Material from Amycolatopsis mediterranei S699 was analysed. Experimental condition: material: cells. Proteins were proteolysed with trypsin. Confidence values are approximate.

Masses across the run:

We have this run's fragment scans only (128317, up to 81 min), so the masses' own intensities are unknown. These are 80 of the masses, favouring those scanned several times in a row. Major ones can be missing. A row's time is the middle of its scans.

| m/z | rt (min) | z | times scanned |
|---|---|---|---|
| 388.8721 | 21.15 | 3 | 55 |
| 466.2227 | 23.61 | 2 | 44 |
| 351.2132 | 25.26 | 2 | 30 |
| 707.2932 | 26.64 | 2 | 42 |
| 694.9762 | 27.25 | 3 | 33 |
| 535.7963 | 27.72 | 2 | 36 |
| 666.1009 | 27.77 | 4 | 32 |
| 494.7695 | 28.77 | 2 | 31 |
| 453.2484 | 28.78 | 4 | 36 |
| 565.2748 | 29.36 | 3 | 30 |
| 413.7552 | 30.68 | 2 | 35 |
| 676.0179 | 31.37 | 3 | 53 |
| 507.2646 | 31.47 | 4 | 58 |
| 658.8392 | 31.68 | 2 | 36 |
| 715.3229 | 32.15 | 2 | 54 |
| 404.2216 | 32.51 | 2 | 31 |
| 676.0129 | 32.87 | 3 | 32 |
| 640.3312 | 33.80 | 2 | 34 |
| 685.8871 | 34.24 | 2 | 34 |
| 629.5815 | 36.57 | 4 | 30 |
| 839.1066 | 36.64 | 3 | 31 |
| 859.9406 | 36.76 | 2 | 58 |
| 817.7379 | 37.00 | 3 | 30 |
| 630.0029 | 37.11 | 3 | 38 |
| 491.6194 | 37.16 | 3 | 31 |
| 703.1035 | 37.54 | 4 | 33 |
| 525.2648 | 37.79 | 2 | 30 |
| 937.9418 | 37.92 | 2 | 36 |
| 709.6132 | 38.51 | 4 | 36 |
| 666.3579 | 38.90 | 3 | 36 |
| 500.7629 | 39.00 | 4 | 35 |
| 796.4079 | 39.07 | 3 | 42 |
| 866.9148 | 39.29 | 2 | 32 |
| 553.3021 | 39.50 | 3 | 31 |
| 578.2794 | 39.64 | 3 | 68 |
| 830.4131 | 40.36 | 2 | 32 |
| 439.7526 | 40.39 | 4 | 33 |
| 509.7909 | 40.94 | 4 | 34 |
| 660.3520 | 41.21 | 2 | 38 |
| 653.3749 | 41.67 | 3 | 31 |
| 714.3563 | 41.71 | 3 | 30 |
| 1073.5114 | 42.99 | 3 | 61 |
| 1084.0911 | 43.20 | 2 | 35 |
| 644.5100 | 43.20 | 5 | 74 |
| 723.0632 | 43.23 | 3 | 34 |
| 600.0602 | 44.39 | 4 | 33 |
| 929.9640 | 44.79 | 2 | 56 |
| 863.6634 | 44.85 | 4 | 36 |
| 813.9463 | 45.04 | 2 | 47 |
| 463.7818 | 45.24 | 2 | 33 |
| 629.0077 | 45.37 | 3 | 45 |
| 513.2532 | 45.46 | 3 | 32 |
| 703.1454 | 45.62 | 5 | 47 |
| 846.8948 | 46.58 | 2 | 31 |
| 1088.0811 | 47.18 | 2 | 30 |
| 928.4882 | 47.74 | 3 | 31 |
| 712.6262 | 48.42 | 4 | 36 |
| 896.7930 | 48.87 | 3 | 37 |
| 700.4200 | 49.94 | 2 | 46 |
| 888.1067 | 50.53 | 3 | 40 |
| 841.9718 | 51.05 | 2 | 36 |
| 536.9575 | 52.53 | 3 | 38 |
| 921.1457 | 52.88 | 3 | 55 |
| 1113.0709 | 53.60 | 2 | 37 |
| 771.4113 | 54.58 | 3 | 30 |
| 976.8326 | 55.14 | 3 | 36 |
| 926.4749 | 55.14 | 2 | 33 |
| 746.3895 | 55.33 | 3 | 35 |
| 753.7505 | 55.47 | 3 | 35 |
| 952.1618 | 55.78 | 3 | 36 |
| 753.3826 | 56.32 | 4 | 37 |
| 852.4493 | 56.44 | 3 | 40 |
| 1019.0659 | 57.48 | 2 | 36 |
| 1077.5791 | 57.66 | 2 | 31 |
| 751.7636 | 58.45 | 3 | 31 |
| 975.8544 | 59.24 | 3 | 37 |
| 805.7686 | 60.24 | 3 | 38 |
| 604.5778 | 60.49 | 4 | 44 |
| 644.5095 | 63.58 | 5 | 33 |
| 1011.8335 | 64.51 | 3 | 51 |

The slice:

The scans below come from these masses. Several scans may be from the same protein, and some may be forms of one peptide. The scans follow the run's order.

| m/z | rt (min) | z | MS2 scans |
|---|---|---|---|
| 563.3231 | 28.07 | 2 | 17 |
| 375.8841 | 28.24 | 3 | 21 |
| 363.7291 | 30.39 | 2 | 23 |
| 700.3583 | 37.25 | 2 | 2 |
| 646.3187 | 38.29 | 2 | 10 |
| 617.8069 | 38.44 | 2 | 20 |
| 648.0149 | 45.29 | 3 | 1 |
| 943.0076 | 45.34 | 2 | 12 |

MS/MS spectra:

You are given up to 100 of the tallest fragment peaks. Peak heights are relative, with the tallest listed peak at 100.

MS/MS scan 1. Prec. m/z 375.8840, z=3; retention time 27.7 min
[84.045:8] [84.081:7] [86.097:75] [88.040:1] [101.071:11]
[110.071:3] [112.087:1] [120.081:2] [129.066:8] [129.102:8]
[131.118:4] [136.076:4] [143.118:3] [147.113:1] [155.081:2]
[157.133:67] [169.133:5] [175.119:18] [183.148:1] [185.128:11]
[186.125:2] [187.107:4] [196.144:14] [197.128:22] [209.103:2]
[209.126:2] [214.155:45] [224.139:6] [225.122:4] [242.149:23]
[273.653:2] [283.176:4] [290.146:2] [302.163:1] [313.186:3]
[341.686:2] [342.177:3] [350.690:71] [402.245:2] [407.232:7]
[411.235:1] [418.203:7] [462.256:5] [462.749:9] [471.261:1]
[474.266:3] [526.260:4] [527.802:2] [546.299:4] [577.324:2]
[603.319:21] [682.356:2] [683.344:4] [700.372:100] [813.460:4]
Assigned peaks: 175.119: y1 +R; 290.146: y2 +D; 418.203: y3 +Q; 546.299: y4 +K; 273.653: y4^2+; 603.319: y5 +G; 302.163: y5^2+; 700.372: y6 +P; 350.690: y6^2+; 813.460: y7 +I; 407.232: y7^2+; 471.261: y8^2+ +Q; 527.802: y9^2+ +L; 185.128: b2 +AL; 313.186: b3 +Q; 682.356: y6-H2O; 683.344: y6-NH3; 341.686: y6-H2O^2+; 342.177: y6-NH3^2+; 462.256: y8-H2O^2+; 462.749: y8-NH3^2+; 157.133: a2; 155.081: internal PG; 186.125: internal GK; 214.155: internal LQ-CO; 242.149: internal LQ; 283.176: internal PGK; 411.235: internal PGKQ; 526.260: internal PGKQD; 84.045: immonium Q-NH3; 84.081: immonium K-NH3; 86.097: immonium L/I; 88.040: immonium D; 101.071: immonium Q; 112.087: immonium R-NH3
Likeliest peptide: ALQIPGKQDR 0.99
Protein: Polyribonucleotide nucleotidyltransferase (pnp, A0A9R0UBP2)

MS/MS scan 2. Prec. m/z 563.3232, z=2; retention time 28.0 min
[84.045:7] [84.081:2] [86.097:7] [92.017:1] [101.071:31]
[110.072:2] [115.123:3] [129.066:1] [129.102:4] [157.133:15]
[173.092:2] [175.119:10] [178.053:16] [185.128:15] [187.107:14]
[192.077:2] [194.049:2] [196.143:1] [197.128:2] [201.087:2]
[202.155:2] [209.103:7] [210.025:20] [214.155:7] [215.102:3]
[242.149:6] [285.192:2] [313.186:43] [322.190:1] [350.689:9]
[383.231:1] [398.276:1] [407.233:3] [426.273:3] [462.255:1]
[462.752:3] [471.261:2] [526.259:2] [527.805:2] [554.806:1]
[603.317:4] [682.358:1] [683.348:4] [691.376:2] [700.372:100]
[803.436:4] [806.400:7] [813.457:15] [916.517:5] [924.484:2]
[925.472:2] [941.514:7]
The same neutral mass as scan 1, in a different charge state and at about the same time. Recurring here: scan 1's y1, y5, y6, y6^2+, y7, y7^2+, y8^2+ and y9^2+.
Assigned peaks: 175.119: y1 +R; 603.317: y5; 700.372: y6 +P; 350.689: y6^2+; 813.457: y7 +I; 407.233: y7^2+; 941.514: y8 +Q; 471.261: y8^2+; 527.805: y9^2+ +L; 185.128: b2 +AL; 313.186: b3 +Q; 426.273: b4 +I; 682.358: y6-H2O; 683.348: y6-NH3; 924.484: y8-NH3; 462.255: y8-H2O^2+; 462.752: y8-NH3^2+; 157.133: a2; 285.192: a3; 398.276: a4; 554.806: precursor-NH3^2+; 214.155: internal LQ-CO; 242.149: internal LQ; 526.259: internal PGKQD; 84.045: immonium Q-NH3; 84.081: immonium K-NH3; 86.097: immonium L/I; 101.071: immonium Q
Likeliest peptide: ALQIPGKQDR 0.99
Protein: Polyribonucleotide nucleotidyltransferase (pnp, A0A9R0UBP2)

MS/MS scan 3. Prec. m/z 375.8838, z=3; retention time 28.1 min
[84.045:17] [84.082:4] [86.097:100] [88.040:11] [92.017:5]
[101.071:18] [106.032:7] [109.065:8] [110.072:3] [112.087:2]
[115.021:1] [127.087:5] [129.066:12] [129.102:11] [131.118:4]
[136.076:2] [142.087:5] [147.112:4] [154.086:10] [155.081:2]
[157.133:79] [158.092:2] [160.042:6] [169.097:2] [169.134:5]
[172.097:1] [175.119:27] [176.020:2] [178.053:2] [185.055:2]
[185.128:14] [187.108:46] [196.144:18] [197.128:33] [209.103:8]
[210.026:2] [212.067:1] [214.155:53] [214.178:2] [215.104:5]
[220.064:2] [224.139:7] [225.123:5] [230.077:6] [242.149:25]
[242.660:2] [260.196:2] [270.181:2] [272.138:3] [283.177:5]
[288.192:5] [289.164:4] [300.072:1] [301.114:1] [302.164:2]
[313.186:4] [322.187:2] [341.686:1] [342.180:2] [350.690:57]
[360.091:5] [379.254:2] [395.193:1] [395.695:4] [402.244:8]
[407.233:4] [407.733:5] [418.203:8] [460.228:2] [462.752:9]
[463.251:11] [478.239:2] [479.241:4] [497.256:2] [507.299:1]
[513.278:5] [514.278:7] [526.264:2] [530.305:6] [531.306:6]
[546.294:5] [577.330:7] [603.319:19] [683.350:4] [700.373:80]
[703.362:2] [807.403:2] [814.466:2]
Same precursor as scan 1 and at about the same time. Shared peaks include that scan's y1, y3, y4, y5, y5^2+, y6, y6^2+ and y7^2+.
Assigned peaks: 175.119: y1 +R; 418.203: y3 +QD; 546.294: y4 +K; 603.319: y5 +G; 302.164: y5^2+; 700.373: y6 +P; 350.690: y6^2+; 407.233: y7^2+ +I; 185.128: b2 +AL; 313.186: b3 +Q; 158.092: y1-NH3; 272.138: y2-H2O; 683.350: y6-NH3; 341.686: y6-H2O^2+; 342.180: y6-NH3^2+; 462.752: y8-NH3^2+; 157.133: a2; 127.087: internal PG-CO; 155.081: internal PG; 214.155: internal LQ-CO; 242.149: internal LQ; 283.177: internal PGK; 526.264: internal PGKQD; 84.045: immonium Q-NH3; 84.082: immonium K-NH3; 86.097: immonium L/I; 88.040: immonium D; 101.071: immonium Q; 112.087: immonium R-NH3
Likeliest peptide: ALQIPGKQDR 0.99
Protein: Polyribonucleotide nucleotidyltransferase (pnp, A0A9R0UBP2)

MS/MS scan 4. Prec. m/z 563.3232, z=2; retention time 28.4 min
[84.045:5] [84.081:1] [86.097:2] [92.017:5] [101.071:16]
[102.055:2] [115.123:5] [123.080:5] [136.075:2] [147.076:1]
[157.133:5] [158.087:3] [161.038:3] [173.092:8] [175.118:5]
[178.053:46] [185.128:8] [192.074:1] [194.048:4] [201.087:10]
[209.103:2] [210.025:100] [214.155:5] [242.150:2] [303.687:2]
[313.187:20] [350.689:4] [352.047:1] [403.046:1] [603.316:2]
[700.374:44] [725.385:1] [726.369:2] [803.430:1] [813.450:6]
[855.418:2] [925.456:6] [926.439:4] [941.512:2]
Same precursor as scan 2 and at about the same time. The peaks in common include that scan's b2, b3, y1, y5, y6, y6^2+, y7 and y8.
Assigned peaks: 175.118: y1 +R; 603.316: y5; 700.374: y6 +P; 350.689: y6^2+; 813.450: y7 +I; 941.512: y8 +Q; 185.128: b2 +AL; 313.187: b3 +Q; 157.133: a2; 84.045: immonium Q-NH3; 84.081: immonium K-NH3; 86.097: immonium L/I; 101.071: immonium Q
Likeliest peptide: ALQIPGKQDR 0.99
Protein: Polyribonucleotide nucleotidyltransferase (pnp, A0A9R0UBP2)

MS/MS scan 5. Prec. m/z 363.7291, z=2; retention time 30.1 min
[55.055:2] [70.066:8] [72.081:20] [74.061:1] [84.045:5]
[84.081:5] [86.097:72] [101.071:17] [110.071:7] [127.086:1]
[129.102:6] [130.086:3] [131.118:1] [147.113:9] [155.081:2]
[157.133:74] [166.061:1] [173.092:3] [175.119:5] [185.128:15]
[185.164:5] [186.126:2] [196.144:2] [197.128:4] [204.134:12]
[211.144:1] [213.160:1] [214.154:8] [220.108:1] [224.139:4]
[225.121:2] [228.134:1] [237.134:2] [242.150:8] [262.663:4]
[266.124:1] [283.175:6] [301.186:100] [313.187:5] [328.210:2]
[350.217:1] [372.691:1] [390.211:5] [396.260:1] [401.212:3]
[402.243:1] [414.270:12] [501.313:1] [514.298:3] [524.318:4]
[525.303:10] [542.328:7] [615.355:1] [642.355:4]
Against scan 3, the neutral mass is about 399.19 Da lighter. Recurring here: scan 3's b2 and b3. Moved by the same mass: that scan's y4 to 147.113 (y1 here), y5 to 204.134 (y2 here), y6 to 301.186 (y3 here).
Assigned peaks: 147.113: y1 +K; 204.134: y2 +G; 301.186: y3 +P; 414.270: y4 +I; 542.328: y5 +Q; 328.210: y6^2+ +L; 185.128: b2 +AL; 313.187: b3 +Q; 129.102: y1-H2O; 130.086: y1-NH3; 283.175: y3-H2O; 396.260: y4-H2O; 525.303: y5-NH3; 157.133: a2; 127.086: internal PG-CO; 155.081: internal PG; 211.144: internal IP; 214.154: internal LQ-CO; 242.150: internal LQ; 70.066: immonium P; 84.045: immonium Q-NH3; 84.081: immonium K-NH3; 86.097: immonium L/I; 101.071: immonium Q
Likeliest peptide: ALQIPGK 0.98
Protein: Polyribonucleotide nucleotidyltransferase (pnp, A0A9R0UBP2)

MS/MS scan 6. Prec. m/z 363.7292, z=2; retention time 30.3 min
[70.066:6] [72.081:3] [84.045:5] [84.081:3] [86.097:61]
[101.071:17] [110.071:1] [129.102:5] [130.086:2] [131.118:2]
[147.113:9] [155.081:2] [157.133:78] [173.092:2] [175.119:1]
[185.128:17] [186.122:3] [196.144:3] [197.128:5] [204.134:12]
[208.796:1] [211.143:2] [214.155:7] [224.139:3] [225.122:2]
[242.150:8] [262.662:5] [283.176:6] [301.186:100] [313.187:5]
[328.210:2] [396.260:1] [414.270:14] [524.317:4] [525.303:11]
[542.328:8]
The same precursor as scan 5 and at about the same time. Recurring here: scan 5's b2, b3, y1, y2, y3, y4, y5 and y6^2+.
Assigned peaks: 147.113: y1 +K; 204.134: y2 +G; 301.186: y3 +P; 414.270: y4 +I; 542.328: y5 +Q; 328.210: y6^2+ +L; 185.128: b2 +AL; 313.187: b3 +Q; 129.102: y1-H2O; 130.086: y1-NH3; 186.122: y2-H2O; 283.176: y3-H2O; 396.260: y4-H2O; 525.303: y5-NH3; 157.133: a2; 155.081: internal PG; 211.143: internal IP; 214.155: internal LQ-CO; 242.150: internal LQ; 70.066: immonium P; 84.045: immonium Q-NH3; 84.081: immonium K-NH3; 86.097: immonium L/I; 101.071: immonium Q
Likeliest peptide: ALQIPGK 0.98
Protein: Polyribonucleotide nucleotidyltransferase (pnp, A0A9R0UBP2)

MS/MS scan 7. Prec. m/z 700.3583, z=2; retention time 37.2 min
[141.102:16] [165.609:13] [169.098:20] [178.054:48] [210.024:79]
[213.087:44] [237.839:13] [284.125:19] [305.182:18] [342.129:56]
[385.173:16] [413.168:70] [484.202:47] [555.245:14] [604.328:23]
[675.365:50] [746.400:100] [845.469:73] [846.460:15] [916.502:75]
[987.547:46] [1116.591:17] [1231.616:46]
Assigned peaks: 305.182: y3 +ASK; 604.328: y6 +GLE; 675.365: y7 +A; 746.400: y8 +A; 845.469: y9 +V; 916.502: y10 +A; 987.547: y11 +A; 1116.591: y12 +E; 1231.616: y13 +D; 169.098: b2 +AP; 284.125: b3 +D; 413.168: b4 +E; 484.202: b5 +A; 555.245: b6 +A; 141.102: a2; 385.173: a4; 213.087: internal PD; 342.129: internal PDE
Likeliest peptide: APDEAAVAAGLEASK 0.99
Protein: Polyribonucleotide nucleotidyltransferase (pnp, A0A9R0UBP2)

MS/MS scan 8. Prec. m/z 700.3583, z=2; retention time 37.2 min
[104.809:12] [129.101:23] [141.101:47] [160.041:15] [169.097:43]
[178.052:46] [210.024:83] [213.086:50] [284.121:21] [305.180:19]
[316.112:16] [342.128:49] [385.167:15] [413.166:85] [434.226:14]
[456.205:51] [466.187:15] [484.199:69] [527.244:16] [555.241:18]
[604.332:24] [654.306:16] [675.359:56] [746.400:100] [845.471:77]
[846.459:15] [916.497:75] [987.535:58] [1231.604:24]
Same precursor as scan 7 and at about the same time. Recurring here: scan 7's y3, y6, y7, y8, y9, y10, y11 and y13.
Assigned peaks: 305.180: y3 +ASK; 434.226: y4 +E; 604.332: y6 +GL; 675.359: y7 +A; 746.400: y8 +A; 845.471: y9 +V; 916.497: y10 +A; 987.535: y11 +A; 1231.604: y13 +DE; 169.097: b2 +AP; 284.121: b3 +D; 413.166: b4 +E; 484.199: b5 +A; 555.241: b6 +A; 654.306: b7 +V; 129.101: y1-H2O; 466.187: b5-H2O; 141.101: a2; 385.167: a4; 456.205: a5; 527.244: a6; 213.086: internal PD; 316.112: internal DEA; 342.128: internal PDE
Likeliest peptide: APDEAAVAAGLEASK 0.99
Protein: Polyribonucleotide nucleotidyltransferase (pnp, A0A9R0UBP2)

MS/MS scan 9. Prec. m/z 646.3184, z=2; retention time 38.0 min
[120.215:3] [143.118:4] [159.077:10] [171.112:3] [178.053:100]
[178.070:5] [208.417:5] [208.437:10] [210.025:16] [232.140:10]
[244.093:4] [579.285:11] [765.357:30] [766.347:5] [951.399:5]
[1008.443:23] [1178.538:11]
Assigned peaks: 232.140: y2 +GR; 579.285: y5 +AFE; 765.357: y7 +GE; 1008.443: y9 +GE(+57.02); 1178.538: y11 +GL; 171.112: b2 +IG; 143.118: a2
Likeliest peptide: IGLGE(+57.02)GEAFEGR 0.70
Protein: Polyribonucleotide nucleotidyltransferase (pnp, A0A9R0UBP2), if the peptide is right

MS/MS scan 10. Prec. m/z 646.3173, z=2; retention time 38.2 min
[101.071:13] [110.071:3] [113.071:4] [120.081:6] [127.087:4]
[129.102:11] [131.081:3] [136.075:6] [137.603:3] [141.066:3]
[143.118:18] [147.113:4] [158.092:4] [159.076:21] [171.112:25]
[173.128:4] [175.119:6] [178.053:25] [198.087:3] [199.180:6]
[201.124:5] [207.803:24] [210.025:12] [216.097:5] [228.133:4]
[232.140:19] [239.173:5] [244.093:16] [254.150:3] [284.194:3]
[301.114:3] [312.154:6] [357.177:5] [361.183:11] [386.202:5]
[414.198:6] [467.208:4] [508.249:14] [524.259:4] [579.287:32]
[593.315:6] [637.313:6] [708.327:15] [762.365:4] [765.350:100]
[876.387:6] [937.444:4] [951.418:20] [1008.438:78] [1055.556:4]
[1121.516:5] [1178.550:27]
Assigned peaks: 175.119: y1 +R; 232.140: y2 +G; 361.183: y3 +E; 508.249: y4 +F; 579.287: y5 +A; 708.327: y6 +E; 765.350: y7 +G; 951.418: y8 +E(+57.02); 1008.438: y9 +G; 1121.516: y10 +L; 1178.550: y11 +G; 171.112: b2 +IG; 284.194: b3 +L; 158.092: y1-NH3; 467.208: y8-H2O^2+; 143.118: a2; 637.313: precursor-H2O^2+; 216.097: internal GE(+57.02)-CO; 228.133: internal GLG; 244.093: internal GE(+57.02); 301.114: internal GE(+57.02)G; 357.177: internal LGE(+57.02); 414.198: internal GLGE(+57.02); 120.081: immonium F
Likeliest peptide: IGLGE(+57.02)GEAFEGR 0.75
Protein: Polyribonucleotide nucleotidyltransferase (pnp, A0A9R0UBP2), if the peptide is right

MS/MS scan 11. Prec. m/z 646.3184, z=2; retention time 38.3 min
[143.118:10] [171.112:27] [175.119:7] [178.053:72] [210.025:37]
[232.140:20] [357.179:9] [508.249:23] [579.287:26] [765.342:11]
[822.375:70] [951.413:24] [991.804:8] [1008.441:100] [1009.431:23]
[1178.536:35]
Assigned peaks: 175.119: y1 +R; 232.140: y2 +G; 508.249: y4 +FE; 579.287: y5 +A; 765.342: y6 +E(+57.02); 822.375: y7 +G; 951.413: y8 +E; 1008.441: y9 +G; 1178.536: y11 +GL; 171.112: b2 +IG; 143.118: a2; 357.179: internal GLGE
Likeliest peptide: IGLGEGE(+57.02)AFEGR 0.75
Protein: Polyribonucleotide nucleotidyltransferase (pnp, A0A9R0UBP2), if the peptide is right

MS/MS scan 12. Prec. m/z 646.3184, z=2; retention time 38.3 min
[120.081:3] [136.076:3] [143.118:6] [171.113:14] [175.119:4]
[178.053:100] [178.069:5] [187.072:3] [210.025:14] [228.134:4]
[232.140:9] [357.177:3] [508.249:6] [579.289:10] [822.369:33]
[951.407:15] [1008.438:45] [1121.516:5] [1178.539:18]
Assigned peaks: 175.119: y1 +R; 232.140: y2 +G; 508.249: y4 +FE; 579.289: y5 +A; 822.369: y7 +GE(+57.02); 951.407: y8 +E; 1008.438: y9 +G; 1121.516: y10 +L; 1178.539: y11 +G; 171.113: b2 +IG; 143.118: a2; 187.072: internal GE; 228.134: internal GLG; 357.177: internal GLGE; 120.081: immonium F
Likeliest peptide: IGLGEGE(+57.02)AFEGR 0.70
Protein: Polyribonucleotide nucleotidyltransferase (pnp, A0A9R0UBP2), if the peptide is right

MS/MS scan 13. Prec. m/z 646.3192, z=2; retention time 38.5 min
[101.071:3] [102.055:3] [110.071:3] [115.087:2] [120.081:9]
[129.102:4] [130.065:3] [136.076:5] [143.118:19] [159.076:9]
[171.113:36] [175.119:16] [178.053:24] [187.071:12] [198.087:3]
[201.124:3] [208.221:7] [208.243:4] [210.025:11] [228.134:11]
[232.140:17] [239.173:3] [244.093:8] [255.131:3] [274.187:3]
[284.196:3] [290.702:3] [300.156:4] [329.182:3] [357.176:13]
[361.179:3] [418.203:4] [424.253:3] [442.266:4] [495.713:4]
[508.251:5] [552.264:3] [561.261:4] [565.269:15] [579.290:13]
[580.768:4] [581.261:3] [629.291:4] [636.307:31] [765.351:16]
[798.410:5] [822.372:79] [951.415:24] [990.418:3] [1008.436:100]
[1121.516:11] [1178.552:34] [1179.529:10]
Assigned peaks: 175.119: y1 +R; 232.140: y2 +G; 418.203: y3 +E(+57.02); 565.269: y4 +F; 636.307: y5 +A; 765.351: y6 +E; 822.372: y7 +G; 951.415: y8 +E; 1008.436: y9 +G; 1121.516: y10 +L; 561.261: y10^2+; 1178.552: y11 +G; 171.113: b2 +IG; 284.196: b3 +L; 990.418: y9-H2O; 495.713: y9-H2O^2+; 580.768: y11-H2O^2+; 581.261: y11-NH3^2+; 143.118: a2; 159.076: internal GE-CO; 187.071: internal GE; 228.134: internal GLG; 244.093: internal E(+57.02)G; 300.156: internal LGE; 357.176: internal GLGE; 102.055: immonium E; 120.081: immonium F
Likeliest peptide: IGLGEGEAFE(+57.02)GR 0.60; else IGLGEGE(+57.02)AFEGR 0.15
Positional isomers that this scan does not fully resolve.
Protein: Polyribonucleotide nucleotidyltransferase (pnp, A0A9R0UBP2), if the peptide is right

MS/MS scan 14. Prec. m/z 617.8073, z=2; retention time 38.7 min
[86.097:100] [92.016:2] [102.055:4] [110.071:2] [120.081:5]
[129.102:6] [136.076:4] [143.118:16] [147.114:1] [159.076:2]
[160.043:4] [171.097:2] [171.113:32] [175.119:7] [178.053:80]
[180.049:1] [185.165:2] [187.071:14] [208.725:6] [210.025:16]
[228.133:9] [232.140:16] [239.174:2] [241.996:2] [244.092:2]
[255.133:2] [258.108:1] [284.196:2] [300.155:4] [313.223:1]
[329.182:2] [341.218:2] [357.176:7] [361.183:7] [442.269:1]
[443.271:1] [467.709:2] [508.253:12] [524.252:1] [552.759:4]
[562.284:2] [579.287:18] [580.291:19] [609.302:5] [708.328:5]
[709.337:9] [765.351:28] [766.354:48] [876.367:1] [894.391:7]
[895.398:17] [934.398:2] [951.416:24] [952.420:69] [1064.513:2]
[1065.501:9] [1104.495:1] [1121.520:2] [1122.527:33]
Assigned peaks: 175.119: y1 +R; 232.140: y2 +G; 361.183: y3 +E; 508.253: y4 +F; 579.287: y5 +A; 708.328: y6 +E; 765.351: y7 +G; 894.391: y8 +E; 951.416: y9 +G; 1121.520: y11 +GL; 171.113: b2 +IG; 284.196: b3 +L; 341.218: b4 +G; 1104.495: y11-NH3; 143.118: a2; 313.223: a4; 159.076: internal GE-CO; 187.071: internal GE; 228.133: internal GLG; 244.092: internal GEG; 258.108: internal GEA; 300.155: internal LGE; 357.176: internal GLGE; 86.097: immonium L/I; 102.055: immonium E; 120.081: immonium F
Likeliest peptide: IGLGEGEAFEGR 0.99
Protein: Polyribonucleotide nucleotidyltransferase (pnp, A0A9R0UBP2)

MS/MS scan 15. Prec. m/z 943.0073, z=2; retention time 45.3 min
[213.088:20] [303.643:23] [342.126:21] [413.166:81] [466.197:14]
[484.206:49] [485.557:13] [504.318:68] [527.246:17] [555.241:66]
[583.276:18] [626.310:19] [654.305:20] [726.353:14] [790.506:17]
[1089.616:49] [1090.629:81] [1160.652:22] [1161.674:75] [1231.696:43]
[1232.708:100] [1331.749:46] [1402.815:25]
Relative to scan 7, the neutral mass is about 485.30 Da heavier. Recurring here: that scan's b4, b5 and b6. Moved by the same mass: that scan's y6 to 1089.616 (y10 here), y7 to 1160.652 (y11 here), y8 to 1231.696 (y12 here).
Assigned peaks: 504.318: y4; 1089.616: y10; 1160.652: y11 +A; 1231.696: y12 +A; 413.166: b4; 484.206: b5 +A; 555.241: b6 +A; 654.305: b7 +V; 466.197: b5-H2O; 527.246: a6; 626.310: a7; 213.088: internal PD; 342.126: internal PDE
Likeliest peptide: APDEAAVAAGLEASKPFIK 0.90
Protein: Polyribonucleotide nucleotidyltransferase (pnp, A0A9R0UBP2)

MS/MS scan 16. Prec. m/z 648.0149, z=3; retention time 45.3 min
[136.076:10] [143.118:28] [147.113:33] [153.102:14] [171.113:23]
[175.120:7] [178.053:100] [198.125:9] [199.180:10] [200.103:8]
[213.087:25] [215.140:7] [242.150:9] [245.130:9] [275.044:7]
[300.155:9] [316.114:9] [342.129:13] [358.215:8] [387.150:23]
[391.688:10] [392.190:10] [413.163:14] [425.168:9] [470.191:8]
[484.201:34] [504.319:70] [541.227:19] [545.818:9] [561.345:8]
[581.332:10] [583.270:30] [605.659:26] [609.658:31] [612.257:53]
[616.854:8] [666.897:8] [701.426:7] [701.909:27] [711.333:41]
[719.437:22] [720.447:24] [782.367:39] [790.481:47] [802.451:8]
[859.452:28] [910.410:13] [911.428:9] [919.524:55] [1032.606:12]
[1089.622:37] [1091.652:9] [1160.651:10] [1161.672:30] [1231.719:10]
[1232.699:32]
Relative to scan 15, the neutral mass is about 57.02 Da heavier. The peaks in common include scan 15's y4, y10, y11 and y12. Moved by the same mass: that scan's b4 to 470.191, b5 to 541.227, b6 to 612.257, b7 to 711.333.
Assigned peaks: 147.113: y1 +K; 504.319: y4 +PFI; 719.437: y6 +SK; 790.481: y7 +A; 919.524: y8 +E; 1032.606: y9 +L; 1089.622: y10 +G; 1160.651: y11 +A; 1231.719: y12 +A; 470.191: b4; 541.227: b5 +A; 612.257: b6 +A; 711.333: b7 +V; 782.367: b8 +A; 910.410: b10 +AG; 701.426: y6-H2O; 198.125: a2; 143.118: internal AV-CO; 171.113: internal AV; 200.103: internal AAG; 213.087: internal PD; 242.150: internal AAV; 245.130: internal PF; 300.155: internal GLE; 316.114: internal DEA; 342.129: internal PDE; 358.215: internal PFI; 387.150: internal DEAA; 413.163: internal PDEA; 484.201: internal PDEAA; 583.270: internal PDEAAV
Likeliest peptide: (+57.02)-APDEAAVAAGLEASKPFIK 0.70
Protein: Polyribonucleotide nucleotidyltransferase (pnp, A0A9R0UBP2), if the peptide is right

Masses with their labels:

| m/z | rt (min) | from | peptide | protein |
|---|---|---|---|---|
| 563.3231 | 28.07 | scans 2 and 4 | ALQIPGKQDR | pnp |
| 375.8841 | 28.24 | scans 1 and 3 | ALQIPGKQDR | pnp |
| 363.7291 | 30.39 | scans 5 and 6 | ALQIPGK | pnp |
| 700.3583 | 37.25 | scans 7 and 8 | APDEAAVAAGLEASK | pnp |
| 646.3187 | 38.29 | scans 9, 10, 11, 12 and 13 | IGLGE(+57.02)GEAFEGR (uncertain) | pnp, if the peptide is right |
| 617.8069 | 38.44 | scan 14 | IGLGEGEAFEGR | pnp |
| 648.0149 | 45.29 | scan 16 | (+57.02)-APDEAAVAAGLEASKPFIK (uncertain) | pnp, if the peptide is right |
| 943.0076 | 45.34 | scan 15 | APDEAAVAAGLEASKPFIK | pnp |

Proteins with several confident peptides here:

- Scans 1, 2, 3, 4, 5, 6, 7, 8, 14 and 15: 5 peptides of Polyribonucleotide nucleotidyltransferase (pnp, A0A9R0UBP2). These scans cover residues 222-240, 285-294 and 309-320 of its 753 residues. Scans 9, 10, 11, 12, 13 and 16 may belong here too.